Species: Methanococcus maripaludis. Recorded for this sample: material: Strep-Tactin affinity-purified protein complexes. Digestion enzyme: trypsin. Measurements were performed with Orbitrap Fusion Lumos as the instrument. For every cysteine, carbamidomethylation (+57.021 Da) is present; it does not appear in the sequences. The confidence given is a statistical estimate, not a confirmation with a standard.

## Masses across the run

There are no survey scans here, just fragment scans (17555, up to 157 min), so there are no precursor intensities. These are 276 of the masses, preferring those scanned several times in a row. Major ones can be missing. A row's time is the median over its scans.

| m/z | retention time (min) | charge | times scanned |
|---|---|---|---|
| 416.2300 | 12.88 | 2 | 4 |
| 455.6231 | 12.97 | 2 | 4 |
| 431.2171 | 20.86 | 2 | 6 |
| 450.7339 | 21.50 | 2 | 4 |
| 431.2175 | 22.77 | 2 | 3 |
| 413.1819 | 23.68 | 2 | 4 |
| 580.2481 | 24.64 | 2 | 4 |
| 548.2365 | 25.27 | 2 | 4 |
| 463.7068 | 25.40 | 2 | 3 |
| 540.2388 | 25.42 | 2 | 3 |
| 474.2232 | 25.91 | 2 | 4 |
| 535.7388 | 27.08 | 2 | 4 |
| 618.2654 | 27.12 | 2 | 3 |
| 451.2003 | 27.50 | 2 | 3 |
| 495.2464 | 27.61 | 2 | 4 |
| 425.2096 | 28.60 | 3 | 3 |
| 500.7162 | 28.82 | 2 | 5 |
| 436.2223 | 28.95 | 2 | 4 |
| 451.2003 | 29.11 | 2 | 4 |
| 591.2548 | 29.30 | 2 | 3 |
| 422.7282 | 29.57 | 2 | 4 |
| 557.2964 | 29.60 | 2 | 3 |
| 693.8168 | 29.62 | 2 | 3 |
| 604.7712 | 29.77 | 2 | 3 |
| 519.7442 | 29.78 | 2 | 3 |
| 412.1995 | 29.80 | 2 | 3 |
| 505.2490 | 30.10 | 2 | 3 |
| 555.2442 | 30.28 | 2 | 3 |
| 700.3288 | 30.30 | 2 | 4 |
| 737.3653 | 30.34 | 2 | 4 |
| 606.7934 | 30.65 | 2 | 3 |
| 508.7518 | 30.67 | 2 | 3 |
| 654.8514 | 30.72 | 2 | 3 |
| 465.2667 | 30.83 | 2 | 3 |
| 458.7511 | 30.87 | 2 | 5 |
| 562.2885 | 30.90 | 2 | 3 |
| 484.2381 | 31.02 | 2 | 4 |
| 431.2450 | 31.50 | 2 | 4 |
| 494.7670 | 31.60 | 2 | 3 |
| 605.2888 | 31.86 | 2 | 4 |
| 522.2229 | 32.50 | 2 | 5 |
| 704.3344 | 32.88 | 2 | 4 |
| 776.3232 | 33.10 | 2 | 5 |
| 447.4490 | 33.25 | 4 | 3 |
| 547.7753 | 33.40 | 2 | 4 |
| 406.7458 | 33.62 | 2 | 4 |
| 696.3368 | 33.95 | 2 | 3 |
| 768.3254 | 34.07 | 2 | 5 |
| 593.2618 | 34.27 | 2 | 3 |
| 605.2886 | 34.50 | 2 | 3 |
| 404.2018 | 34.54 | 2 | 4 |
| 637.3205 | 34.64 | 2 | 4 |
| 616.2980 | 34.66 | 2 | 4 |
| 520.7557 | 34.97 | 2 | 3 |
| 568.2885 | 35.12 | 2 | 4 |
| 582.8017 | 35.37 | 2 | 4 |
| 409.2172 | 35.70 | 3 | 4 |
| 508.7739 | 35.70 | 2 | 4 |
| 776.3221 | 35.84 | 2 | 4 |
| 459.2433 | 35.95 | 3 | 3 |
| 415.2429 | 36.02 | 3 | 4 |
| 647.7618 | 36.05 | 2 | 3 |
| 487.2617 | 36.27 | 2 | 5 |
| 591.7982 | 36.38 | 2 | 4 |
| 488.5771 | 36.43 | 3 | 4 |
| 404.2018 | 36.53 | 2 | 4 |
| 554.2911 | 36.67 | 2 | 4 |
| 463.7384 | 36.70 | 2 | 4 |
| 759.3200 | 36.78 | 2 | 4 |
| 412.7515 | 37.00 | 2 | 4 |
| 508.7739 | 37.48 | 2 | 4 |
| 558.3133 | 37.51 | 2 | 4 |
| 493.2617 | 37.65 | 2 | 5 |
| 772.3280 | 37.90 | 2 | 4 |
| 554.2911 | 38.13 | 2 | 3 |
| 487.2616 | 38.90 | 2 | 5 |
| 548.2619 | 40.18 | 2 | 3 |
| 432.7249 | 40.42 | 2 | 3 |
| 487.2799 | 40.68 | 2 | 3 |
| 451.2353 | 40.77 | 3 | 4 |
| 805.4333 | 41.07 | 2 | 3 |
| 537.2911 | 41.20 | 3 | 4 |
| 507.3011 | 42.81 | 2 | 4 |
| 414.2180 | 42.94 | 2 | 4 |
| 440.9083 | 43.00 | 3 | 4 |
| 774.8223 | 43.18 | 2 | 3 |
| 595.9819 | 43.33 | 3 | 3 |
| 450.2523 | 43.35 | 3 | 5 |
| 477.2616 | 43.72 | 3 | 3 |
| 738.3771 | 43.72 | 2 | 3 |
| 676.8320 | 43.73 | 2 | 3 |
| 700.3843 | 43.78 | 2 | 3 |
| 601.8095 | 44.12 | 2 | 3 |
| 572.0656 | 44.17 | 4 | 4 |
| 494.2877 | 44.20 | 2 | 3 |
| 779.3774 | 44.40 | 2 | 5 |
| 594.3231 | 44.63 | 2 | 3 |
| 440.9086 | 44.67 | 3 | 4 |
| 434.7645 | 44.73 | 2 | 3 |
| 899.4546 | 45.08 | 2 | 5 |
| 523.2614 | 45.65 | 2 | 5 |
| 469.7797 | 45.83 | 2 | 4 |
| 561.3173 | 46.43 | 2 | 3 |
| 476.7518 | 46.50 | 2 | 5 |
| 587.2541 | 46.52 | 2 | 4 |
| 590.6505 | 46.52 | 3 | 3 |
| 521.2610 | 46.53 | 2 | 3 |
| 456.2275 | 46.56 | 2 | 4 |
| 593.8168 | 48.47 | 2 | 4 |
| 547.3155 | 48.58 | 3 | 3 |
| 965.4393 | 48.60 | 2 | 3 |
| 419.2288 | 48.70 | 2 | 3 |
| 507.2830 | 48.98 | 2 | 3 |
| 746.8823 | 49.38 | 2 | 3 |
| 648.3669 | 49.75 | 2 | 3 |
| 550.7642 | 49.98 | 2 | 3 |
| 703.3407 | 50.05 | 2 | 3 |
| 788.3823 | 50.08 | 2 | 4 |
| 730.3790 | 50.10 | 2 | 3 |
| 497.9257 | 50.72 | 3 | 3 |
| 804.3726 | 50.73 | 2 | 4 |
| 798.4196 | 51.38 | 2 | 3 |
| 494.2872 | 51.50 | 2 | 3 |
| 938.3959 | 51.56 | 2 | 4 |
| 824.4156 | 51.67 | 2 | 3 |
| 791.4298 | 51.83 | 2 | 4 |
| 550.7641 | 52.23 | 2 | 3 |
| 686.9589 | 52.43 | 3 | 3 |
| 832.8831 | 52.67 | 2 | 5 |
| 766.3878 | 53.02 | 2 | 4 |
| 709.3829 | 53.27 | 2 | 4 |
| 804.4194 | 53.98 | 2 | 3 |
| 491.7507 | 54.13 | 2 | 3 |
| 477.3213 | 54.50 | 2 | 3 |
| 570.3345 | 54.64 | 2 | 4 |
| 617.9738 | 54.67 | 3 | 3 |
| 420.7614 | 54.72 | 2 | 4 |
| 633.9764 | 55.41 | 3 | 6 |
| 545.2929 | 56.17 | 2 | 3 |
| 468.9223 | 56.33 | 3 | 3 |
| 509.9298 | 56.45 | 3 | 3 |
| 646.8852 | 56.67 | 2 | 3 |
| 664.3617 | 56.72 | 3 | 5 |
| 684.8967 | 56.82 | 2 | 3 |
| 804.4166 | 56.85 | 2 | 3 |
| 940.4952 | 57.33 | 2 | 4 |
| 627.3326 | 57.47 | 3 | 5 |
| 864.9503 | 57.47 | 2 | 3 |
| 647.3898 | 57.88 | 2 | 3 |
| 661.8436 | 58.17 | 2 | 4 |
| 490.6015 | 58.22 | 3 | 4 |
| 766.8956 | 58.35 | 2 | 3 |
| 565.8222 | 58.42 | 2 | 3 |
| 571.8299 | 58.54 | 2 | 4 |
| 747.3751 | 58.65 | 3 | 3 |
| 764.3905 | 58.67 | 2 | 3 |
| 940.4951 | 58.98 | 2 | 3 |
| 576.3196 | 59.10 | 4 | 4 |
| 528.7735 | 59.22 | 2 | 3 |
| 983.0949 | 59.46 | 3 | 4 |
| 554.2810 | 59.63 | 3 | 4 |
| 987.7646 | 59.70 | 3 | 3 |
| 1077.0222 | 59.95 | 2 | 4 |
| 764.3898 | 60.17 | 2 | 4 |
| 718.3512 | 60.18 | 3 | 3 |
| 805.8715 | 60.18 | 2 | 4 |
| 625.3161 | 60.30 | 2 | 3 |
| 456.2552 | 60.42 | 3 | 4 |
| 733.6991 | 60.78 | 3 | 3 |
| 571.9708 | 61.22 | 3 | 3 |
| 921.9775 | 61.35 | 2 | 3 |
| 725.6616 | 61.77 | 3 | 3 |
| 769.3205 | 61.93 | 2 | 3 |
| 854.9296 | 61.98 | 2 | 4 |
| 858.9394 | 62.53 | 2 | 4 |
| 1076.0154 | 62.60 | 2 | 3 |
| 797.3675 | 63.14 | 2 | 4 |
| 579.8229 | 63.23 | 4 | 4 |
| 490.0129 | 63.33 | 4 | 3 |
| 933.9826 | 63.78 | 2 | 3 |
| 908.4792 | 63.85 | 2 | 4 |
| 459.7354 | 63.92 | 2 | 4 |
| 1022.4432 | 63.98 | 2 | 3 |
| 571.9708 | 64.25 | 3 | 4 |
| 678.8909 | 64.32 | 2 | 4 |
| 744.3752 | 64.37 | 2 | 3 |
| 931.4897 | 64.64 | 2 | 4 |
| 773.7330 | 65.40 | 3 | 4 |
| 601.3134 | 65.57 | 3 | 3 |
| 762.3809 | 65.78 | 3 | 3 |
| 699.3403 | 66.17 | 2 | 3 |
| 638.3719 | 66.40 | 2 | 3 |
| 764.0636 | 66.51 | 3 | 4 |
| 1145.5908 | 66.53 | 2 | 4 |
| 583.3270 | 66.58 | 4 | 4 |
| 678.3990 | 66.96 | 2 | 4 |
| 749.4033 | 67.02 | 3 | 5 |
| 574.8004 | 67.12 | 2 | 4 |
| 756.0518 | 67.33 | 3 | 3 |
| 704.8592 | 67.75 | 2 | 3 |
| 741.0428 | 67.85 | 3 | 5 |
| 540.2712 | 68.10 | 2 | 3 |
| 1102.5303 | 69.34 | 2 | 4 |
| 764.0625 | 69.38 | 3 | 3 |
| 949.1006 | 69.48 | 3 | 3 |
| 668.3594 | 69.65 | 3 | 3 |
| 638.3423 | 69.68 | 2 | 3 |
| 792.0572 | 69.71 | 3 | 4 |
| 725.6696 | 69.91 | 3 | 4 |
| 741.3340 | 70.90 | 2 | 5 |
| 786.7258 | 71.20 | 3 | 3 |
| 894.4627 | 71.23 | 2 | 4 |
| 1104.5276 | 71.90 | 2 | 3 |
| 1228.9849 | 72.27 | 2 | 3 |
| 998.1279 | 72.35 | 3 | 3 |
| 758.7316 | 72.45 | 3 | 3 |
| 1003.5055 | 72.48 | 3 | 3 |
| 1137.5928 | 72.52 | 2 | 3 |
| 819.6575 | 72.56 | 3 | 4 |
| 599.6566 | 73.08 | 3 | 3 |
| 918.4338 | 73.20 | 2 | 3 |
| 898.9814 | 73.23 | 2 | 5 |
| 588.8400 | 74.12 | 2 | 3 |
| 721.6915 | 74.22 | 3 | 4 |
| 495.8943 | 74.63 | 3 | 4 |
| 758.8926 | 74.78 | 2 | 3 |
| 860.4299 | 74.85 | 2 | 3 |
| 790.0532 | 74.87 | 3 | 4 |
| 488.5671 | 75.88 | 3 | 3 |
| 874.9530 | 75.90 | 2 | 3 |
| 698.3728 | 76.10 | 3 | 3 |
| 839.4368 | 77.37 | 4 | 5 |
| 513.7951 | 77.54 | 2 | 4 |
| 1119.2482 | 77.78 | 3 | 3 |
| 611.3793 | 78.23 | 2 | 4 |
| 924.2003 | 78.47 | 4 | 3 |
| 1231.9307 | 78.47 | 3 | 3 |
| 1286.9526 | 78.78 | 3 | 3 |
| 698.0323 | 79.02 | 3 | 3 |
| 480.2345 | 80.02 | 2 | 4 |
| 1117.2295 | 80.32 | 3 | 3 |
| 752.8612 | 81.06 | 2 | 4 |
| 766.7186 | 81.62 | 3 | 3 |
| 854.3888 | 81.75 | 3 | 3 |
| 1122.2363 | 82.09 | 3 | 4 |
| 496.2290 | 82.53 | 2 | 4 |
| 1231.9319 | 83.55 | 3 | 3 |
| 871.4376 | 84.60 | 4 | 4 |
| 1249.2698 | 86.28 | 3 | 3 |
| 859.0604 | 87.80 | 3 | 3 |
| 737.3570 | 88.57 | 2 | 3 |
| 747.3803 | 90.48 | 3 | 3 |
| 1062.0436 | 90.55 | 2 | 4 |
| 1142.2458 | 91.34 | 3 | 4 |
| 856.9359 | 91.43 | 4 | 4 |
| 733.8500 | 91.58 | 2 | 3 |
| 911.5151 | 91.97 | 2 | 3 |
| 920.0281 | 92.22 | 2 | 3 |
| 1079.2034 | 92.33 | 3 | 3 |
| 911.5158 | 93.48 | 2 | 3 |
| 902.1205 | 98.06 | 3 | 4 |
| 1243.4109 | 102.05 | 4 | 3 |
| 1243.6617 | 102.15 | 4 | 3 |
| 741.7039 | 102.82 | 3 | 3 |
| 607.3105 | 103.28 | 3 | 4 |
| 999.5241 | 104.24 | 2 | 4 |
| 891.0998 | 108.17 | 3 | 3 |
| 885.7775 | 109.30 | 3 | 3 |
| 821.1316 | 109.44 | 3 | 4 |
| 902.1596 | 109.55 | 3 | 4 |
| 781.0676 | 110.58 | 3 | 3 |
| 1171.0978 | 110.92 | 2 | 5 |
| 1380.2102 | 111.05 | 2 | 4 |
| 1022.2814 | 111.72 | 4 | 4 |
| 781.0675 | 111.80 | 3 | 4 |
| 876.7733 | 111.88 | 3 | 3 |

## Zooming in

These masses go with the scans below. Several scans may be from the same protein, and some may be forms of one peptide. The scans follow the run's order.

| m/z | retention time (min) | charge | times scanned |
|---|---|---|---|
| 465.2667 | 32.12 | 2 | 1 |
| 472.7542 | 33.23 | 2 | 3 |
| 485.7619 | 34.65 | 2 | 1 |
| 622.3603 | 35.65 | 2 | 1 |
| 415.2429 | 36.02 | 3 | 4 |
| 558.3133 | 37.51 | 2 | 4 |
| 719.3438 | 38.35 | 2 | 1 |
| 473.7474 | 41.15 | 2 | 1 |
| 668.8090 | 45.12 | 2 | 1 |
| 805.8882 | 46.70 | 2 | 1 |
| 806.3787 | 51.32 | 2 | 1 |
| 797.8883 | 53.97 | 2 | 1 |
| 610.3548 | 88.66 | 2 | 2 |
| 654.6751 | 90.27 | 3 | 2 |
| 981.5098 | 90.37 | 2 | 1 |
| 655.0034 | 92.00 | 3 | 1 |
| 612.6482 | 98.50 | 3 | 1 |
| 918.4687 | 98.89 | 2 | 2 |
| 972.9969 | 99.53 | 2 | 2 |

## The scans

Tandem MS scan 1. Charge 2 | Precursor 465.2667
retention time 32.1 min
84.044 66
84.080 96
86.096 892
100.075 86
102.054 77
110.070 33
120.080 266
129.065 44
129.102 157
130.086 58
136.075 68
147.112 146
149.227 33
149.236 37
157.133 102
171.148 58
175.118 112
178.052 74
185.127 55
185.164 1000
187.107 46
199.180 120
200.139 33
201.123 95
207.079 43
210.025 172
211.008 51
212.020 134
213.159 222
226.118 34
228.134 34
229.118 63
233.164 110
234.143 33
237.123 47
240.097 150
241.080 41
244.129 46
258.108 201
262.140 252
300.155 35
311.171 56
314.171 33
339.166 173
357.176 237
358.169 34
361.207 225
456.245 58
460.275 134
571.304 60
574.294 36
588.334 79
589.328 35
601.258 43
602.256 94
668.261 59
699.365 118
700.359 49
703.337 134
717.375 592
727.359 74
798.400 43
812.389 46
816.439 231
Call: LVEQVVDK
Assignment confidence: very strong
Source protein: Transitional endoplasmic reticulum ATPase (HNP88_000152, A0A7J9P876)
Peak identities: 84.04 is imm(E-H2O); 84.08 is imm(K-NH3); 86.10 is imm(L/I); 102.05 is imm(E); 129.10 is y1-H2O+; 130.09 is y1-NH3+; 147.11 is y1+; 185.16 is a2+; 200.14 is int QV-CO; 201.12 is int VE-CO; 213.16 is b2+; 228.13 is int QV; 229.12 is int VE; 240.10 is int EQ-H2O; 244.13 is y2-H2O+; 258.11 is int EQ; 262.14 is y2+; 314.17 is int VVD; 339.17 is int VEQ-H2O; 357.18 is int VEQ; 361.21 is y3+; 456.25 is int VEQV; 460.28 is y4+; 571.30 is y5-NH3+; 588.33 is y5+; 699.37 is y6-H2O+; 717.38 is y6+; 816.44 is y7+

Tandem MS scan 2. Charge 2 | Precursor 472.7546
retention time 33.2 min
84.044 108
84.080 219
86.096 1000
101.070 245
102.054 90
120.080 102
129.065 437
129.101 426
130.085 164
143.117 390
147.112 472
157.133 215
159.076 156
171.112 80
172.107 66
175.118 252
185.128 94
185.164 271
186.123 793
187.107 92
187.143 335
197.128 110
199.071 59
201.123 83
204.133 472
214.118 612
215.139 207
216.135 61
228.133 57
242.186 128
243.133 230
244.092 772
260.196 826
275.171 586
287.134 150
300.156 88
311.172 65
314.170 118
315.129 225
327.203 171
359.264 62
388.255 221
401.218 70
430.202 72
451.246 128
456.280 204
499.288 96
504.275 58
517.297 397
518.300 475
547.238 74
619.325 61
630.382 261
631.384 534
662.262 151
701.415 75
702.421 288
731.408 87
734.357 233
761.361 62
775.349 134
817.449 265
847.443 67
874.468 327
Call: AGDAIEIAGK
Assignment confidence: very strong
Source protein: Transitional endoplasmic reticulum ATPase (HNP88_000152, A0A7J9P876)
Peak identities: 84.04 is imm(E-H2O); 84.08 is imm(K-NH3); 86.10 is imm(L/I); 101.07 is a2+; 102.05 is imm(E); 129.07 is b2+; 129.10 is y1-H2O+; 130.09 is y1-NH3+; 147.11 is y1+; 186.12 is y2-H2O+; 187.11 is y2-NH3+; 204.13 is y2+; 244.09 is b3+; 275.17 is y3+; 287.13 is a4+; 300.16 is int DAI; 314.17 is int AIE; 315.13 is b4+; 388.26 is y4+; 499.29 is y5-H2O+; 517.30 is y5+; 630.38 is y6+; 701.42 is y7+

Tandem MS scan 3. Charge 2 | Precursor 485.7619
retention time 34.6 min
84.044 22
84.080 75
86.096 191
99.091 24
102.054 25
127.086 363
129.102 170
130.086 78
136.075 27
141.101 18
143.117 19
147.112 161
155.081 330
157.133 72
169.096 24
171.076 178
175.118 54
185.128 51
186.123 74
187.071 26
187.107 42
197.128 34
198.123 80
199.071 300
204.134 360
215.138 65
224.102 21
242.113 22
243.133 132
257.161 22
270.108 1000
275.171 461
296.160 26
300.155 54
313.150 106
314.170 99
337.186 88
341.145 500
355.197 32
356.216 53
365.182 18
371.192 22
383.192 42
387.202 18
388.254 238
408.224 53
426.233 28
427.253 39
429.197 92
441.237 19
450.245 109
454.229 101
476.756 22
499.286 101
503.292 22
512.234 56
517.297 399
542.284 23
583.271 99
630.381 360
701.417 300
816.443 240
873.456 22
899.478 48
Call: not identified

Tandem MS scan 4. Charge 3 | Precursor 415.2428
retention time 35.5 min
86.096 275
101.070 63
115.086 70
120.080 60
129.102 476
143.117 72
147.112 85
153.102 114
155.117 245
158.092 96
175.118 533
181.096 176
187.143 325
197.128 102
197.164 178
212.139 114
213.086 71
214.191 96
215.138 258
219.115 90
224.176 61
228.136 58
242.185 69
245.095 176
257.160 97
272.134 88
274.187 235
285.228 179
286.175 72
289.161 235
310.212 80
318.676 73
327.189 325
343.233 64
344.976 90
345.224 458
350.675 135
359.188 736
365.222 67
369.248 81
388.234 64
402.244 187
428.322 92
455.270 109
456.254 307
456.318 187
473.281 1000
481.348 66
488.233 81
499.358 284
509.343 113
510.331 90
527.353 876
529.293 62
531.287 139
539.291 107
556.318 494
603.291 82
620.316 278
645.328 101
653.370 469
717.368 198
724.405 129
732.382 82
Call: KITLAPM(ox)QAVR
Assignment confidence: very strong
Source protein: Transitional endoplasmic reticulum ATPase (HNP88_000152, A0A7J9P876)
Peak identities: 86.10 is imm(L/I); 101.07 is imm(Q); 158.09 is y1-NH3+; 175.12 is y1+; 187.14 is int IT-CO; 197.13 is int IT-H2O; 214.19 is a2+; 215.14 is int IT; 224.18 is b2-H2O+; 242.19 is b2+; 245.10 is int PM(ox); 257.16 is y2-NH3+; 274.19 is y2+; 286.18 is int TLA; 327.19 is y6-CH4SO++; 343.23 is b3+; 345.22 is y3+; 350.68 is y6-NH3++; 359.19 is y6++; 428.32 is a4+; 455.27 is y4-H2O+; 456.25 is y4-NH3+; 456.32 is b4+; 473.28 is y4+; 499.36 is a5+; 509.34 is b5-H2O+; 510.33 is b5-NH3+; 527.35 is b5+; 556.32 is y5-CH4SO+; 603.29 is y5-NH3+; 620.32 is y5+; 653.37 is y6-CH4SO+; 717.37 is y6+; 724.41 is y7-CH4SO+

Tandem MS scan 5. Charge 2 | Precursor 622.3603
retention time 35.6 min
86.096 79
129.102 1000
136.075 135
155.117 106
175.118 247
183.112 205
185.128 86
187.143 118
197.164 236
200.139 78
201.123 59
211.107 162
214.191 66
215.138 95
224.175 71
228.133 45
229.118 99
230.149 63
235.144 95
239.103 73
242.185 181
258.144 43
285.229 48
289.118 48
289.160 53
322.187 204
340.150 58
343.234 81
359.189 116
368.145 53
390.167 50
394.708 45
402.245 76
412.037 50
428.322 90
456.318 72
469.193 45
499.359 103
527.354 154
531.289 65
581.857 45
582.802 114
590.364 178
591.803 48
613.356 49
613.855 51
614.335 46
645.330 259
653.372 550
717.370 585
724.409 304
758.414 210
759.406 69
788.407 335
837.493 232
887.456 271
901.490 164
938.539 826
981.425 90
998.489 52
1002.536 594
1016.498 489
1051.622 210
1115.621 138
The same neutral mass as scan 4, at another charge and at about the same time. The peaks in common include that scan's b2+, b3+, b4+, b5+, y1+, y6+ and y6++.
Call: KITLAPM(ox)QAVR
Assignment confidence: very strong
Source protein: Transitional endoplasmic reticulum ATPase (HNP88_000152, A0A7J9P876)
Peak identities: 86.10 is imm(L/I); 175.12 is y1+; 214.19 is a2+; 224.18 is b2-H2O+; 242.19 is b2+; 343.23 is b3+; 359.19 is y6++; 394.71 is y7++; 428.32 is a4+; 456.32 is b4+; 499.36 is a5+; 527.35 is b5+; 590.36 is prec-CH4SO++; 613.36 is prec-H2O++; 613.86 is prec-NH3++; 653.37 is y6-CH4SO+; 717.37 is y6+; 724.41 is y7-CH4SO+; 788.41 is y7+; 837.49 is y8-CH4SO+; 901.49 is y8+; 938.54 is y9-CH4SO+; 1002.54 is y9+; 1051.62 is y10-CH4SO+; 1115.62 is y10+

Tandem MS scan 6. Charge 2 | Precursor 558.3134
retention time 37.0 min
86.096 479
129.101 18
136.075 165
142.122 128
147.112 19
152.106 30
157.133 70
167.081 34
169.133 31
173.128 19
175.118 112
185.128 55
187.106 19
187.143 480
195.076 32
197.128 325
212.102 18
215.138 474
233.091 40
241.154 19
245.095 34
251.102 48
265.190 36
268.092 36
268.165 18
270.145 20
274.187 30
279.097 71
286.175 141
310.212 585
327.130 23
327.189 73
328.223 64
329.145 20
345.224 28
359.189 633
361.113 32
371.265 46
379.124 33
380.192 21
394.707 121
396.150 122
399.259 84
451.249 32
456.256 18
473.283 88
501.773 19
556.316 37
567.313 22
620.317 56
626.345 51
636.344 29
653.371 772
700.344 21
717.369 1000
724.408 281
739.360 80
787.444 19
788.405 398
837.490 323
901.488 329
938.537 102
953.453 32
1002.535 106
Against scan 5, this peptide measures about 128.09 Da lighter. Shared peaks include scan 5's y1+, y6+, y6++, y7+, y7++, y8+ and y9+. Moved by the same mass: scan 5's b3+ to 215.14 (b2+ here), b4+ to 328.22 (b3+ here), b5+ to 399.26 (b4+ here).
Call: ITLAPM(ox)QAVR
Assignment confidence: very strong
Source protein: Transitional endoplasmic reticulum ATPase (HNP88_000152, A0A7J9P876)
Peak identities: 86.10 is imm(L/I); 157.13 is int LA-CO; 175.12 is y1+; 185.13 is int LA; 187.14 is a2+; 197.13 is b2-H2O+; 215.14 is b2+; 245.10 is int PM(ox); 268.17 is int TLA-H2O; 274.19 is y2+; 286.18 is int TLA; 310.21 is b3-H2O+; 327.19 is y6-CH4SO++; 328.22 is b3+; 345.22 is y3+; 359.19 is y6++; 371.27 is a4+; 394.71 is y7++; 399.26 is b4+; 451.25 is y8++; 456.26 is y4-NH3+; 473.28 is y4+; 501.77 is y9++; 556.32 is y5-CH4SO+; 620.32 is y5+; 653.37 is y6-CH4SO+; 700.34 is y6-NH3+; 717.37 is y6+; 724.41 is y7-CH4SO+; 788.41 is y7+; 837.49 is y8-CH4SO+; 901.49 is y8+; 938.54 is y9-CH4SO+; 1002.54 is y9+

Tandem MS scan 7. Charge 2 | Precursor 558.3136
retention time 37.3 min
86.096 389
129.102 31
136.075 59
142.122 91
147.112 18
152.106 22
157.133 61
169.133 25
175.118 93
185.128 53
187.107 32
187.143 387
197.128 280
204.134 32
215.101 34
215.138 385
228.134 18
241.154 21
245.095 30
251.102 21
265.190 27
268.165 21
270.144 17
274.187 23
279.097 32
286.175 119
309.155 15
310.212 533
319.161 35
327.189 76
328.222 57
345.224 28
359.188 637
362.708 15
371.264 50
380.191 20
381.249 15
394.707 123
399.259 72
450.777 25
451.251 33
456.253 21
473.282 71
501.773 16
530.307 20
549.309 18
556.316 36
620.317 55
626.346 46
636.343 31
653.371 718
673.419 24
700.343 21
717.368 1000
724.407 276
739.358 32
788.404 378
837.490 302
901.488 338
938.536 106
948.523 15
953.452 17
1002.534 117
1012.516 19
The same precursor as scan 6 and at about the same time. Shared peaks include scan 6's y6+, y6++, y7+, y7++, y8+, y8++, y9+ and y9++.
Call: ITLAPM(ox)QAVR
Assignment confidence: very strong
Source protein: Transitional endoplasmic reticulum ATPase (HNP88_000152, A0A7J9P876)
Peak identities: 86.10 is imm(L/I); 157.13 is int LA-CO; 175.12 is y1+; 185.13 is int LA; 187.14 is a2+; 197.13 is b2-H2O+; 215.14 is b2+; 245.10 is int PM(ox); 268.17 is int TLA-H2O; 274.19 is y2+; 286.18 is int TLA; 310.21 is b3-H2O+; 327.19 is y6-CH4SO++; 328.22 is b3+; 345.22 is y3+; 359.19 is y6++; 362.71 is y7-CH4SO++; 371.26 is a4+; 381.25 is b4-H2O+; 394.71 is y7++; 399.26 is b4+; 451.25 is y8++; 456.25 is y4-NH3+; 473.28 is y4+; 501.77 is y9++; 549.31 is prec-H2O++; 556.32 is y5-CH4SO+; 620.32 is y5+; 653.37 is y6-CH4SO+; 700.34 is y6-NH3+; 717.37 is y6+; 724.41 is y7-CH4SO+; 788.40 is y7+; 837.49 is y8-CH4SO+; 901.49 is y8+; 938.54 is y9-CH4SO+; 1002.53 is y9+

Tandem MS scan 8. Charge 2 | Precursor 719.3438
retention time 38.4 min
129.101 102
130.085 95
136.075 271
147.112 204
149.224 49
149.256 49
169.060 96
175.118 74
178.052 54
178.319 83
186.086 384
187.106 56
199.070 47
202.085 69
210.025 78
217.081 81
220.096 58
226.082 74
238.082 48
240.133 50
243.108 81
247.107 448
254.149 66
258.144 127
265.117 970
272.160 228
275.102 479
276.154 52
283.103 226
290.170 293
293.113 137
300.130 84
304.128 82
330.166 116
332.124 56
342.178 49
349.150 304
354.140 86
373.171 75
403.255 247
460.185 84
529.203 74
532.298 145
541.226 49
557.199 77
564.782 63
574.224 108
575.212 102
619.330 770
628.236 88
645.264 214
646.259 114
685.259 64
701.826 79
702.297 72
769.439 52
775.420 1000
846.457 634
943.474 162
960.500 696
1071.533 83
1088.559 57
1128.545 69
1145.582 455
Call: EYGQNAGISEIEK
Assignment confidence: very strong
Source protein: a variant or close relative of Transitional endoplasmic reticulum ATPase (HNP88_000152, A0A7J9P876)
Peak identities: 129.10 is y1-H2O+; 130.09 is y1-NH3+; 136.08 is imm(Y); 147.11 is y1+; 186.09 is int GQ; 199.07 is int SE-H2O; 217.08 is int SE; 243.11 is int QN; 258.14 is y2-H2O+; 265.12 is a2+; 275.10 is b2-H2O+; 276.15 is y2+; 293.11 is b2+; 300.13 is int GQN; 330.17 is int ISE; 332.12 is b3-H2O+; 349.15 is int YGQ; 460.19 is b4-H2O+; 564.78 is y11-NH3++; 574.22 is b5-H2O+; 575.21 is b5-NH3+; 645.26 is b6-H2O+; 775.42 is y7+; 846.46 is y8+; 943.47 is y9-NH3+; 960.50 is y9+; 1071.53 is y10-NH3+; 1088.56 is y10+; 1128.55 is y11-NH3+; 1145.58 is y11+

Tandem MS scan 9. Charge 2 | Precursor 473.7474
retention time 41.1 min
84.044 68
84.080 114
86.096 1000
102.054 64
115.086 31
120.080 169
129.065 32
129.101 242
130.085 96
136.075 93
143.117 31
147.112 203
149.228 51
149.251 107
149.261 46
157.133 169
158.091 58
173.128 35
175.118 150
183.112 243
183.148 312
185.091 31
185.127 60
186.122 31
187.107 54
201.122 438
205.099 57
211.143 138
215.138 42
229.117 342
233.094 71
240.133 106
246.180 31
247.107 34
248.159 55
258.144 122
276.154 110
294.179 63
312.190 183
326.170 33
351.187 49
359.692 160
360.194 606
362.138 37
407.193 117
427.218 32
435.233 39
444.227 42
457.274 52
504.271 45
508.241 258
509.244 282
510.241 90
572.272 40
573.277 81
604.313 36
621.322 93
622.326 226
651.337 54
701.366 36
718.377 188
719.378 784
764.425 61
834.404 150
Call: IDPLTMEK
Assignment confidence: very strong
Source protein: Transitional endoplasmic reticulum ATPase (HNP88_000152, A0A7J9P876)
Peak identities: 84.04 is imm(E-H2O); 84.08 is imm(K-NH3); 86.10 is imm(L/I); 102.05 is imm(E); 129.10 is y1-H2O+; 130.09 is y1-NH3+; 147.11 is y1+; 201.12 is a2+; 229.12 is b2+; 258.14 is y2-H2O+; 276.15 is y2+; 294.18 is int PLT-H2O; 312.19 is int PLT; 326.17 is b3+; 359.69 is y6++; 362.14 is int TME; 407.19 is y3+; 427.22 is int DPLT; 508.24 is y4+; 572.27 is int PLTME; 621.32 is y5+; 718.38 is y6+

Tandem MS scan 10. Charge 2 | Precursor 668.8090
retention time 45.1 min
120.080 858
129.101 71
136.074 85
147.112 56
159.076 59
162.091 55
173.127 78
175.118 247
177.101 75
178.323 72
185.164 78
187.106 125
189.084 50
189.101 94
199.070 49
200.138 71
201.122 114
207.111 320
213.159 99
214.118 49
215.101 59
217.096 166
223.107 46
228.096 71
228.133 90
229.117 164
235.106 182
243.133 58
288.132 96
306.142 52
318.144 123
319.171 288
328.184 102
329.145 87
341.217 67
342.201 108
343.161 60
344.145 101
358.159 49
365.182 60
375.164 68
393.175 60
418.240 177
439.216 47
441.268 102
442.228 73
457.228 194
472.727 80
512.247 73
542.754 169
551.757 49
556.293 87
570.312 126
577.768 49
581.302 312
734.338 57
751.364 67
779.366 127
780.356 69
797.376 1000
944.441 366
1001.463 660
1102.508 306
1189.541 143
Call: FSTGFESYVGSR
Assignment confidence: very strong
Source protein: Transitional endoplasmic reticulum ATPase (HNP88_000152, A0A7J9P876)
Peak identities: 120.08 is imm(F); 136.07 is imm(Y); 159.08 is int TG; 175.12 is y1+; 189.08 is int ST; 207.11 is a2+; 217.10 is b2-H2O+; 235.11 is b2+; 288.13 is int TGF-H2O; 306.14 is int TGF; 318.14 is b3-H2O+; 319.17 is y3+; 365.18 is a4+; 375.16 is b4-H2O+; 393.18 is b4+; 418.24 is y4+; 472.73 is y8++; 542.75 is y10-H2O++; 551.76 is y10++; 581.30 is y5+; 779.37 is y7-H2O+; 797.38 is y7+; 944.44 is y8+; 1001.46 is y9+; 1102.51 is y10+; 1189.54 is y11+

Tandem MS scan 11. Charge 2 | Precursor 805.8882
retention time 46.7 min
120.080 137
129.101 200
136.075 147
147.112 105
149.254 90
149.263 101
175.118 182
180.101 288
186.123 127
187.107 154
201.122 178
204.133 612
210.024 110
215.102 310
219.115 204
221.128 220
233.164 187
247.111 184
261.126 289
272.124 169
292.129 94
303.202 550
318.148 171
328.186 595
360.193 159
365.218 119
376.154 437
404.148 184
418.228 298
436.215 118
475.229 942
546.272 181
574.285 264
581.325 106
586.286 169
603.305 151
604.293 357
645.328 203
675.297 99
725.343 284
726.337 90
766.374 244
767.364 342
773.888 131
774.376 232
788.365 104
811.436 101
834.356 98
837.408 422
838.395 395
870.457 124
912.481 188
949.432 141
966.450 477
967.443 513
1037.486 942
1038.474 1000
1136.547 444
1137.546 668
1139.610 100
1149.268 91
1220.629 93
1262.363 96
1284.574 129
Call: VDLM(ox)VAEAYQGDVGK
Assignment confidence: very strong
Source protein: Transitional endoplasmic reticulum ATPase (HNP88_000152, A0A7J9P876)
Peak identities: 129.10 is y1-H2O+; 136.08 is imm(Y); 147.11 is y1+; 186.12 is y2-H2O+; 187.11 is a2+; 204.13 is y2+; 215.10 is b2+; 219.12 is int M(ox)V-CO; 247.11 is int M(ox)V; 261.13 is int LM(ox); 272.12 is int AEA; 292.13 is int YQ; 303.20 is y3+; 318.15 is int M(ox)VA; 328.19 is b3+; 360.19 is int LM(ox)V; 376.15 is int DLM(ox); 418.23 is y4+; 574.29 is b5+; 581.33 is b6-CH4SO+; 586.29 is y6-NH3+; 603.31 is y6+; 645.33 is b6+; 766.37 is y7+; 773.89 is prec-CH4SO++; 774.38 is b7+; 837.41 is y8+; 949.43 is y9-NH3+; 966.45 is y9+; 1037.49 is y10+

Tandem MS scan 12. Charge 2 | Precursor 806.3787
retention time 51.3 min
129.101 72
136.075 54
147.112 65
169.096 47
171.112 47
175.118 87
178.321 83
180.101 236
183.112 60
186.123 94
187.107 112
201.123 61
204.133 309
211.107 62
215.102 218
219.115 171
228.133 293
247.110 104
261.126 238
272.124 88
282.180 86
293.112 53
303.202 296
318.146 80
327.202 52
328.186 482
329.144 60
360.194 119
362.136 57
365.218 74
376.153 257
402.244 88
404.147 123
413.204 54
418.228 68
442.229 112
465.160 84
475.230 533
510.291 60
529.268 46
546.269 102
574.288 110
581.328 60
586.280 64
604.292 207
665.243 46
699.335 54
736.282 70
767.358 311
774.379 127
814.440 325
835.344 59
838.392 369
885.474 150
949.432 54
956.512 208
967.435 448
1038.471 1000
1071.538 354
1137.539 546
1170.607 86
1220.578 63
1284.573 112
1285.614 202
Compared with scan 11, the neutral mass is about 0.98 Da heavier. The peaks in common include scan 11's b2+, b3+, b5+, y1+, y2+, y3+ and y4+. Moved by the same mass: that scan's y6+ to 604.29, y7+ to 767.36, y8+ to 838.39, y9+ to 967.44, y10+ to 1038.47.
Call: VDLM(ox)VAEAYQ(deam)GDVGK
Assignment confidence: very strong
Source protein: Transitional endoplasmic reticulum ATPase (HNP88_000152, A0A7J9P876)
Peak identities: 129.10 is y1-H2O+; 136.08 is imm(Y); 147.11 is y1+; 171.11 is int VA; 186.12 is y2-H2O+; 187.11 is a2+; 204.13 is y2+; 215.10 is b2+; 219.12 is int M(ox)V-CO; 247.11 is int M(ox)V; 261.13 is int LM(ox); 272.12 is int AEA; 293.11 is int YQ(deam); 303.20 is y3+; 318.15 is int M(ox)VA; 328.19 is b3+; 329.14 is int GDVG; 360.19 is int LM(ox)V; 376.15 is int DLM(ox); 418.23 is y4+; 465.16 is int YQ(deam)GD; 510.29 is b5-CH4SO+; 574.29 is b5+; 581.33 is b6-CH4SO+; 586.28 is y6-H2O+; 604.29 is y6+; 699.34 is y13++; 767.36 is y7+; 774.38 is prec-CH4SO++; 838.39 is y8+; 949.43 is y9-H2O+; 967.44 is y9+; 1038.47 is y10+; 1137.54 is y11+; 1220.58 is y12-CH4SO+; 1284.57 is y12+

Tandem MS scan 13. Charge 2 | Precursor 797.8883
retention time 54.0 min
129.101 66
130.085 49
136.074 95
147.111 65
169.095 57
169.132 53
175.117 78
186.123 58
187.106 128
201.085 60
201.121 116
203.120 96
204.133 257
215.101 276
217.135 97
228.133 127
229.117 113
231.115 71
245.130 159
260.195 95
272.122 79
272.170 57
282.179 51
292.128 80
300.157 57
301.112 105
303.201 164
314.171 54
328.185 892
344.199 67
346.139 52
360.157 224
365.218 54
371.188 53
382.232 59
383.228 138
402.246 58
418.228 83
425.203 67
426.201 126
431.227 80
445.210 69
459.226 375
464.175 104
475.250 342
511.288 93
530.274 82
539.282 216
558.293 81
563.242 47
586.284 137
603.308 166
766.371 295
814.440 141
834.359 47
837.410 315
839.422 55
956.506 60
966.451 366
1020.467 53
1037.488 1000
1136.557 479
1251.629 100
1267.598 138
Against scan 11, this peptide measures about 16.00 Da lighter. Recurring here: scan 11's y2+, y3+, y4+, y6+, y7+, y8+, y9+ and y10+. Moved by the same mass: that scan's b5+ to 558.29.
Call: VDLMVAEAYQGDVGK
Assignment confidence: very strong
Source protein: Transitional endoplasmic reticulum ATPase (HNP88_000152, A0A7J9P876)
Peak identities: 129.10 is y1-H2O+; 130.09 is y1-NH3+; 136.07 is imm(Y); 147.11 is y1+; 186.12 is y2-H2O+; 187.11 is a2+; 201.09 is int AE; 201.12 is int DL-CO; 203.12 is int MV-CO; 204.13 is y2+; 215.10 is b2+; 217.14 is int LM-CO; 229.12 is int DL; 231.12 is int MV; 245.13 is int LM; 272.12 is int AEA; 292.13 is int YQ; 300.16 is int VAE; 301.11 is int QGD; 303.20 is y3+; 328.19 is b3+; 344.20 is int LMV; 360.16 is int DLM; 418.23 is y4+; 459.23 is b4+; 464.18 is int YQGD; 475.25 is y5+; 558.29 is b5+; 586.28 is y6-NH3+; 603.31 is y6+; 766.37 is y7+; 837.41 is y8+; 966.45 is y9+; 1020.47 is y10-NH3+; 1037.49 is y10+; 1136.56 is y11+; 1267.60 is y12+

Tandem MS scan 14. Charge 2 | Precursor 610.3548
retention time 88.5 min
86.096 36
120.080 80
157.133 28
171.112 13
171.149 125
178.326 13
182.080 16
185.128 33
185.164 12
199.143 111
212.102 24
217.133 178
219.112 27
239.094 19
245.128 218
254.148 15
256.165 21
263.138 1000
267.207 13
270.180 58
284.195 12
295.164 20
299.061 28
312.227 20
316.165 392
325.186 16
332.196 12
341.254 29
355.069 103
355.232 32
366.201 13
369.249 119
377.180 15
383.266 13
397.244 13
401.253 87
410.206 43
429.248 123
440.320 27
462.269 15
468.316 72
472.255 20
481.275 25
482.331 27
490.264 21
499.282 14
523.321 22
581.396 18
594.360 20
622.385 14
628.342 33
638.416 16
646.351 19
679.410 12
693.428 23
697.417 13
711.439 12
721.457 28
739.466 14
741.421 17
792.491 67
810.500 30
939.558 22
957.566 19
Call: VVIGVLGTAFPF
Assignment confidence: very strong
Source protein: Transitional endoplasmic reticulum ATPase (HNP88_000152, A0A7J9P876)
Peak identities: 86.10 is imm(L/I); 120.08 is imm(F); 171.11 is int IG; 171.15 is a2+; 199.14 is b2+; 219.11 is int AF; 245.13 is y2-H2O+; 263.14 is y2+; 270.18 is int VIG; 312.23 is b3+; 316.17 is int AFP; 341.25 is a4+; 369.25 is b4+; 377.18 is int GTAF; 383.27 is int IGVL; 410.21 is y3+; 440.32 is a5+; 468.32 is b5+; 581.40 is b6+; 638.42 is b7+; 721.46 is b8-H2O+; 739.47 is b8+; 792.49 is b9-H2O+; 810.50 is b9+; 939.56 is b10-H2O+; 957.57 is b10+

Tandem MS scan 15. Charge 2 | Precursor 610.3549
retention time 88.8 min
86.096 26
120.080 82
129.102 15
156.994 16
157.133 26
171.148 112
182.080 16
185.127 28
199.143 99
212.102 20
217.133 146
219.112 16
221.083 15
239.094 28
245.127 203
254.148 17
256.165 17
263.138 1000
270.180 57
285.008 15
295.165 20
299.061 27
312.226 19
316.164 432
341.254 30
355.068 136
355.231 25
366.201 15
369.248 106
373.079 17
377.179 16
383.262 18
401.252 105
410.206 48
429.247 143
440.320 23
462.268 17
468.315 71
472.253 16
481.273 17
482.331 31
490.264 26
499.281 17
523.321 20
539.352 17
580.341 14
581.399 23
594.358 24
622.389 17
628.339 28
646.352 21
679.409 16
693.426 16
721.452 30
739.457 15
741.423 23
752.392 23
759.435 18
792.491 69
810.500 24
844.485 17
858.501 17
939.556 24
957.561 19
Same precursor as scan 14 and at about the same time. Recurring here: that scan's b2+, b3+, b4+, b5+, b6+, b9+, y2+ and y3+.
Call: VVIGVLGTAFPF
Assignment confidence: very strong
Source protein: Transitional endoplasmic reticulum ATPase (HNP88_000152, A0A7J9P876)
Peak identities: 86.10 is imm(L/I); 120.08 is imm(F); 171.15 is a2+; 199.14 is b2+; 219.11 is int AF; 245.13 is y2-H2O+; 263.14 is y2+; 270.18 is int VIG; 312.23 is b3+; 316.16 is int AFP; 341.25 is a4+; 369.25 is b4+; 377.18 is int GTAF; 383.26 is int IGVL; 410.21 is y3+; 440.32 is a5+; 468.32 is b5+; 581.40 is b6+; 721.45 is b8-H2O+; 752.39 is y7+; 792.49 is b9-H2O+; 810.50 is b9+; 939.56 is b10-H2O+

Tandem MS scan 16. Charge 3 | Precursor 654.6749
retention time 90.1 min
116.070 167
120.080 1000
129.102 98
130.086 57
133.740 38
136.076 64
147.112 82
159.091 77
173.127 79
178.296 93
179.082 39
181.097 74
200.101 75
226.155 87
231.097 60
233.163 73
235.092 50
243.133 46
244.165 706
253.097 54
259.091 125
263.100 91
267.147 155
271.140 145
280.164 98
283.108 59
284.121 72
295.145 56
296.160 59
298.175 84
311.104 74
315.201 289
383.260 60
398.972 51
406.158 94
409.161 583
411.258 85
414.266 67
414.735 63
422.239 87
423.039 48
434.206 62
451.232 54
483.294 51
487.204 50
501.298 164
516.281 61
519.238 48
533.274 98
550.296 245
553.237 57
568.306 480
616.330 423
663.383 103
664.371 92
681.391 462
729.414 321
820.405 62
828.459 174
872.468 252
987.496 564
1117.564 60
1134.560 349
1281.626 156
Call: QAAPTVIFFDEIDSIAPK
Assignment confidence: very strong
Source protein: a variant or close relative of Transitional endoplasmic reticulum ATPase (HNP88_000152, A0A7J9P876)
Peak identities: 120.08 is imm(F); 129.10 is y1-H2O+; 130.09 is y1-NH3+; 147.11 is y1+; 200.10 is b2+; 226.16 is y2-H2O+; 243.13 is int EI; 244.17 is y2+; 263.10 is int FD; 267.15 is int FF-CO; 271.14 is b3+; 295.15 is int FF; 298.18 is y3-NH3+; 315.20 is y3+; 411.26 is y4-NH3+; 451.23 is b5-H2O+; 550.30 is b6-H2O+; 568.31 is b6+; 663.38 is b7-H2O+; 681.39 is b7+; 828.46 is b8+; 872.47 is y8+; 987.50 is y9+; 1134.56 is y10+; 1281.63 is y11+

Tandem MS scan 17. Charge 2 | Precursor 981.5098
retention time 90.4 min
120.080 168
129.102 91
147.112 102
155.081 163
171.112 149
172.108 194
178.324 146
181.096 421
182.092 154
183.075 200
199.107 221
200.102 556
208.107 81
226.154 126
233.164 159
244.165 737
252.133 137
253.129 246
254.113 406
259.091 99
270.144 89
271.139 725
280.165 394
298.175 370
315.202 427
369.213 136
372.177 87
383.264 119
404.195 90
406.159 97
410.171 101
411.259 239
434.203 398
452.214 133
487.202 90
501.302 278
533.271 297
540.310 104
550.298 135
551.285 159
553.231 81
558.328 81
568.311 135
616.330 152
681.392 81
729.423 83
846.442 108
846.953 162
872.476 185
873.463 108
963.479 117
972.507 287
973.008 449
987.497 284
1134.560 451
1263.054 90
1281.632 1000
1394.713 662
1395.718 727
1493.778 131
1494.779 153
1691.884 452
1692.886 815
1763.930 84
The same neutral mass as scan 16, in a different charge state and at about the same time. Recurring here: scan 16's b7+, y1+, y2+, y3+, y8+, y9+, y10+ and y11+.
Call: QAAPTVIFFDEIDSIAPK
Assignment confidence: very strong
Source protein: a variant or close relative of Transitional endoplasmic reticulum ATPase (HNP88_000152, A0A7J9P876)
Peak identities: 120.08 is imm(F); 129.10 is y1-H2O+; 147.11 is y1+; 171.11 is int PT-CO; 172.11 is a2+; 181.10 is int PT-H2O; 182.09 is b2-H2O+; 183.08 is b2-NH3+; 199.11 is int PT; 200.10 is b2+; 226.15 is y2-H2O+; 244.17 is y2+; 252.13 is int APT-H2O; 253.13 is b3-H2O+; 254.11 is b3-NH3+; 270.14 is int APT; 271.14 is b3+; 298.18 is y3-NH3+; 315.20 is y3+; 369.21 is int APTV; 410.17 is int FFD; 411.26 is y4-NH3+; 452.21 is b5-NH3+; 540.31 is a6+; 550.30 is b6-H2O+; 551.29 is b6-NH3+; 558.33 is int PTVIF; 568.31 is b6+; 681.39 is b7+; 846.44 is y15++; 872.48 is y8+; 972.51 is prec-H2O++; 973.01 is prec-H2O++ isotope; 987.50 is y9+; 1134.56 is y10+; 1281.63 is y11+; 1394.71 is y12+; 1395.72 is y12+ isotope; 1493.78 is y13+; 1494.78 is y13+ isotope; 1691.88 is y15+; 1692.89 is y15+ isotope

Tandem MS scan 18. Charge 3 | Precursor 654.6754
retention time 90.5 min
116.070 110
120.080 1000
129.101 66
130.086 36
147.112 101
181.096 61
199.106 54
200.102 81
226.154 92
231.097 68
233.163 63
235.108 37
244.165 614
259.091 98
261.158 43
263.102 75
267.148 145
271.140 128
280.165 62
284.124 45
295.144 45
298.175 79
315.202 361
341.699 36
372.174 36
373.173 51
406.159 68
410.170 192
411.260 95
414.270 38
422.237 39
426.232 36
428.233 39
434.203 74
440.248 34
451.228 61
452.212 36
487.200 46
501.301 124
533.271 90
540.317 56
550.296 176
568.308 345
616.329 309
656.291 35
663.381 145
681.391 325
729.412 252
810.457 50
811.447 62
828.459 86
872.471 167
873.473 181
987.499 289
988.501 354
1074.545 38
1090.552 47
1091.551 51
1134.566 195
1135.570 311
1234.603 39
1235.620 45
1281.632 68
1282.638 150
Same neutral mass as scan 17, at another charge and at about the same time. Recurring here: scan 17's b7+, y1+, y2+, y3+, y8+, y9+, y10+ and y11+.
Call: QAAPTVIFFDEIDSIAPK
Assignment confidence: very strong
Source protein: a variant or close relative of Transitional endoplasmic reticulum ATPase (HNP88_000152, A0A7J9P876)
Peak identities: 120.08 is imm(F); 129.10 is y1-H2O+; 130.09 is y1-NH3+; 147.11 is y1+; 181.10 is int PT-H2O; 199.11 is int PT; 200.10 is b2+; 226.15 is y2-H2O+; 233.16 is int IF-CO; 235.11 is int FD-CO; 244.17 is y2+; 261.16 is int IF; 263.10 is int FD; 267.15 is int FF-CO; 271.14 is b3+; 295.14 is int FF; 298.18 is y3-NH3+; 315.20 is y3+; 410.17 is int FFD; 411.26 is y4-NH3+; 451.23 is b5-H2O+; 452.21 is b5-NH3+; 540.32 is a6+; 550.30 is b6-H2O+; 568.31 is b6+; 663.38 is b7-H2O+; 681.39 is b7+; 810.46 is b8-H2O+; 828.46 is b8+; 872.47 is y8+; 873.47 is y8+ isotope; 987.50 is y9+; 988.50 is y9+ isotope; 1090.55 is b10+; 1091.55 is b10+ isotope; 1134.57 is y10+; 1281.63 is y11+

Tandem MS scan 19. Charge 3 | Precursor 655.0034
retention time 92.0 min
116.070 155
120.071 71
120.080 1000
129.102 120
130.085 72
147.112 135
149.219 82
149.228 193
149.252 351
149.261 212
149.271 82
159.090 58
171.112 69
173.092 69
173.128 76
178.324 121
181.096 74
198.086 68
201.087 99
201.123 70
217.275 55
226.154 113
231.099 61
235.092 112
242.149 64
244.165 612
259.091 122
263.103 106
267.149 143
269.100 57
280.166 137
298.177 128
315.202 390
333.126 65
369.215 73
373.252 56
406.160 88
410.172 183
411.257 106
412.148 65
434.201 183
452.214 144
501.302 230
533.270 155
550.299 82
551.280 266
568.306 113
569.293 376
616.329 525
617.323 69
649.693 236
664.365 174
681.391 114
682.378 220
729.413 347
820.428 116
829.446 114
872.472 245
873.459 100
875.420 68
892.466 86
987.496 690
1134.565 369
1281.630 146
Compared with scan 17, the neutral mass is about 0.98 Da heavier. Shared peaks include scan 17's y1+, y2+, y3+, y8+, y9+, y10+ and y11+. Shifted by that mass: scan 17's b2+ to 201.09, b6+ to 569.29, b7+ to 682.38.
Call: Q(deam)AAPTVIFFDEIDSIAPK
Assignment confidence: strong
Source protein: a variant or close relative of Transitional endoplasmic reticulum ATPase (HNP88_000152, A0A7J9P876)
Peak identities: 120.08 is imm(F); 129.10 is y1-H2O+; 130.09 is y1-NH3+; 147.11 is y1+; 173.09 is a2+; 173.13 is int TV-CO; 201.09 is b2+; 201.12 is int TV; 226.15 is y2-H2O+; 244.17 is y2+; 263.10 is int FD; 298.18 is y3-NH3+; 315.20 is y3+; 369.22 is int APTV; 410.17 is int FFD; 411.26 is y4-NH3+; 452.21 is b5-H2O+; 551.28 is b6-H2O+; 569.29 is b6+; 664.37 is b7-H2O+; 682.38 is b7+; 829.45 is b8+; 872.47 is y8+; 873.46 is y16-NH3++; 987.50 is y9+; 1134.57 is y10+; 1281.63 is y11+

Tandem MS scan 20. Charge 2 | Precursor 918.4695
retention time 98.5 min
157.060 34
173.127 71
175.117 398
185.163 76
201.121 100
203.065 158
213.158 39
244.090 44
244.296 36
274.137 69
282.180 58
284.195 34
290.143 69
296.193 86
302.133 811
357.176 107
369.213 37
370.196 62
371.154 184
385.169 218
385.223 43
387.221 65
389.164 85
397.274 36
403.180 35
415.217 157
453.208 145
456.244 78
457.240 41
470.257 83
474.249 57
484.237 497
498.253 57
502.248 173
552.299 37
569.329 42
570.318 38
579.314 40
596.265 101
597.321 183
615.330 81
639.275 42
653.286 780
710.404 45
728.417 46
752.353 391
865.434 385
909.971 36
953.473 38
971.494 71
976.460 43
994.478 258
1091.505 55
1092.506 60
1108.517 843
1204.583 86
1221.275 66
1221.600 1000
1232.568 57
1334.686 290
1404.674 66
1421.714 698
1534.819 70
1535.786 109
Call: SDVISILNELVGEYER
Assignment confidence: very strong
Source protein: a variant or close relative of Transitional endoplasmic reticulum ATPase (HNP88_000152, A0A7J9P876)
Peak identities: 173.13 is int IS-CO; 175.12 is y1+; 185.16 is int VI-CO; 201.12 is int IS; 203.07 is b2+; 213.16 is int VI; 244.09 is int NE; 274.14 is a3+; 302.13 is b3+; 357.18 is int LNE; 387.22 is a4+; 415.22 is b4+; 456.24 is int NELV; 470.26 is int ILNE; 474.25 is a5+; 484.24 is b5-H2O+; 502.25 is b5+; 596.27 is y4+; 597.32 is b6-H2O+; 615.33 is b6+; 653.29 is y5+; 710.40 is b7-H2O+; 728.42 is b7+; 752.35 is y6+; 865.43 is y7+; 971.49 is b9+; 976.46 is y8-H2O+; 994.48 is y8+; 1091.51 is y9-NH3+; 1092.51 is y9-NH3+ isotope; 1108.52 is y9+; 1204.58 is y10-NH3+; 1221.60 is y10+; 1334.69 is y11+; 1404.67 is y12-NH3+; 1421.71 is y12+; 1534.82 is y13+

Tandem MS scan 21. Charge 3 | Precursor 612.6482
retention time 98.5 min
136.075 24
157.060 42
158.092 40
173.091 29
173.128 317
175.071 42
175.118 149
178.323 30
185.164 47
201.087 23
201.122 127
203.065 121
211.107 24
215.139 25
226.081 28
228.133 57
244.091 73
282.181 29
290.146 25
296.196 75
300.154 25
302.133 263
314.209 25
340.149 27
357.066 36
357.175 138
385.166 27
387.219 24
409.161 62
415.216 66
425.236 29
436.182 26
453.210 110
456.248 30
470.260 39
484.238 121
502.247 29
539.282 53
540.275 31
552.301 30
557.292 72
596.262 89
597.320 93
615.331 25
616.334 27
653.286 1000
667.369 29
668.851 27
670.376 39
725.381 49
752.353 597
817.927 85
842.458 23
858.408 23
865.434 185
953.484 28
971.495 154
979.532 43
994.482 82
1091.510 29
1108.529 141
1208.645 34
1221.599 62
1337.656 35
The same neutral mass as scan 20, in a different charge state and at about the same time. Shared peaks include scan 20's y1+, y4+, y5+, y6+, y7+, y8+, y9+ and y10+.
Call: SDVISILNELVGEYER
Assignment confidence: very strong
Source protein: a variant or close relative of Transitional endoplasmic reticulum ATPase (HNP88_000152, A0A7J9P876)
Peak identities: 136.08 is imm(Y); 158.09 is y1-NH3+; 173.13 is int IS-CO; 175.07 is a2+; 175.12 is y1+; 201.12 is int IS; 203.07 is b2+; 226.08 is int NE-H2O; 228.13 is int LN; 244.09 is int NE; 302.13 is b3+; 357.18 is int LNE; 387.22 is a4+; 415.22 is b4+; 470.26 is int ILNE; 484.24 is b5-H2O+; 502.25 is b5+; 596.26 is y4+; 597.32 is b6-H2O+; 615.33 is b6+; 653.29 is y5+; 752.35 is y6+; 842.46 is b8+; 865.43 is y7+; 953.48 is b9-H2O+; 971.50 is b9+; 994.48 is y8+; 1108.53 is y9+; 1221.60 is y10+

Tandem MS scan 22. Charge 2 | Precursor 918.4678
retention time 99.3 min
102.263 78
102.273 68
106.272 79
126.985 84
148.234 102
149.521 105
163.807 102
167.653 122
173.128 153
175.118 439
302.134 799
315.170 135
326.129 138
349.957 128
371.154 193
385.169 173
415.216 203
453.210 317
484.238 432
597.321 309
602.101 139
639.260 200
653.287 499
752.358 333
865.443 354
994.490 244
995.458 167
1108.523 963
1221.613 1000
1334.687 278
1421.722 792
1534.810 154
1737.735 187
Same neutral mass as scan 21, in a different charge state. Recurring here: scan 21's b4+, y1+, y5+, y6+, y7+, y8+, y9+ and y10+.
Call: SDVISILNELVGEYER
Assignment confidence: very strong
Source protein: a variant or close relative of Transitional endoplasmic reticulum ATPase (HNP88_000152, A0A7J9P876)
Peak identities: 175.12 is y1+; 302.13 is b3+; 415.22 is b4+; 484.24 is b5-H2O+; 597.32 is b6-H2O+; 653.29 is y5+; 752.36 is y6+; 865.44 is y7+; 994.49 is y8+; 1108.52 is y9+; 1221.61 is y10+; 1334.69 is y11+; 1421.72 is y12+; 1534.81 is y13+

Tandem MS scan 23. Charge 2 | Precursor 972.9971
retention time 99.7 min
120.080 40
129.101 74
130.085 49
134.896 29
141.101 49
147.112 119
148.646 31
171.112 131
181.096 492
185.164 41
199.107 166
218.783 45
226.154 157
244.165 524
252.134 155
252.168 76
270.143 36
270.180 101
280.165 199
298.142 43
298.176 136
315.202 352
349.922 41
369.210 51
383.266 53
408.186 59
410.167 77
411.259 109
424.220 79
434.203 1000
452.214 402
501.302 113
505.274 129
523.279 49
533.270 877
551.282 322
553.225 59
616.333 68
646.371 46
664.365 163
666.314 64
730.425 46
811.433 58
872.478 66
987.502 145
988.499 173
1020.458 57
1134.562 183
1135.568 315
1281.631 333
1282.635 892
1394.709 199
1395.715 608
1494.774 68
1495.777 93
Against scan 16, this peptide measures about 17.02 Da lighter. Recurring here: that scan's y1+, y2+, y3+, y8+, y9+, y10+ and y11+. Shifted by that mass: scan 16's b6+ to 551.28, b7+ to 664.37, b8+ to 811.43.
Call: (pyro)-QAAPTVIFFDEIDSIAPK
Assignment confidence: very strong
Source protein: a variant or close relative of Transitional endoplasmic reticulum ATPase (HNP88_000152, A0A7J9P876)
Peak identities: 120.08 is imm(F); 129.10 is y1-H2O+; 130.09 is y1-NH3+; 147.11 is y1+; 171.11 is int PT-CO; 181.10 is int PT-H2O; 199.11 is int PT; 226.15 is y2-H2O+; 244.17 is y2+; 252.13 is int APT-H2O; 270.14 is int APT; 298.18 is y3-NH3+; 315.20 is y3+; 369.21 is int APTV; 410.17 is int FFD; 411.26 is y4-NH3+; 424.22 is a5+; 434.20 is b5-H2O+; 452.21 is b5+; 533.27 is b6-H2O+; 551.28 is b6+; 664.37 is b7+; 811.43 is b8+; 872.48 is y8+; 987.50 is y9+; 988.50 is y9+ isotope; 1134.56 is y10+; 1281.63 is y11+; 1394.71 is y12+

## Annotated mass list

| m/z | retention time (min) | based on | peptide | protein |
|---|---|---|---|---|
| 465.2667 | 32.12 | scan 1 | LVEQVVDK | Transitional endoplasmic reticulum ATPase (A0A7J9P876) |
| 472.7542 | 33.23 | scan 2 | AGDAIEIAGK | Transitional endoplasmic reticulum ATPase (A0A7J9P876) |
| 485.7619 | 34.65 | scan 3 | unknown | - |
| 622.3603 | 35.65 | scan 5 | KITLAPM(ox)QAVR | Transitional endoplasmic reticulum ATPase (A0A7J9P876) |
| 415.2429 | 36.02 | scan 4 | KITLAPM(ox)QAVR | Transitional endoplasmic reticulum ATPase (A0A7J9P876) |
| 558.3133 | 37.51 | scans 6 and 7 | ITLAPM(ox)QAVR | Transitional endoplasmic reticulum ATPase (A0A7J9P876) |
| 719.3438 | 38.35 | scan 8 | EYGQNAGISEIEK | a variant or close relative of Transitional endoplasmic reticulum ATPase (A0A7J9P876) |
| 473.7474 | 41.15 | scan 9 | IDPLTMEK | Transitional endoplasmic reticulum ATPase (A0A7J9P876) |
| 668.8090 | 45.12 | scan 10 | FSTGFESYVGSR | Transitional endoplasmic reticulum ATPase (A0A7J9P876) |
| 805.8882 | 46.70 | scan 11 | VDLM(ox)VAEAYQGDVGK | Transitional endoplasmic reticulum ATPase (A0A7J9P876) |
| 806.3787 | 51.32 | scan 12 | VDLM(ox)VAEAYQ(deam)GDVGK | Transitional endoplasmic reticulum ATPase (A0A7J9P876) |
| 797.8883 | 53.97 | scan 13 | VDLMVAEAYQGDVGK | Transitional endoplasmic reticulum ATPase (A0A7J9P876) |
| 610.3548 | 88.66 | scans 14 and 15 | VVIGVLGTAFPF | Transitional endoplasmic reticulum ATPase (A0A7J9P876) |
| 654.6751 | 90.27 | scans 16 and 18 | QAAPTVIFFDEIDSIAPK | a variant or close relative of Transitional endoplasmic reticulum ATPase (A0A7J9P876) |
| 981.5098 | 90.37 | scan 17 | QAAPTVIFFDEIDSIAPK | a variant or close relative of Transitional endoplasmic reticulum ATPase (A0A7J9P876) |
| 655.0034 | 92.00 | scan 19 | Q(deam)AAPTVIFFDEIDSIAPK | a variant or close relative of Transitional endoplasmic reticulum ATPase (A0A7J9P876) |
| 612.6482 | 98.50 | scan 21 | SDVISILNELVGEYER | a variant or close relative of Transitional endoplasmic reticulum ATPase (A0A7J9P876) |
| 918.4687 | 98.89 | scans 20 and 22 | SDVISILNELVGEYER | a variant or close relative of Transitional endoplasmic reticulum ATPase (A0A7J9P876) |
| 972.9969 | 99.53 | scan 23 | (pyro)-QAAPTVIFFDEIDSIAPK | a variant or close relative of Transitional endoplasmic reticulum ATPase (A0A7J9P876) |

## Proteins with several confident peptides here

- Scans 1, 2, 4, 5, 6, 7, 8, 9, 10, 11, 12, 13, 14, 15, 16, 17, 18, 19, 20, 21, 22 and 23: 11 peptides of Transitional endoplasmic reticulum ATPase (HNP88_000152, A0A7J9P876) or of its close relatives.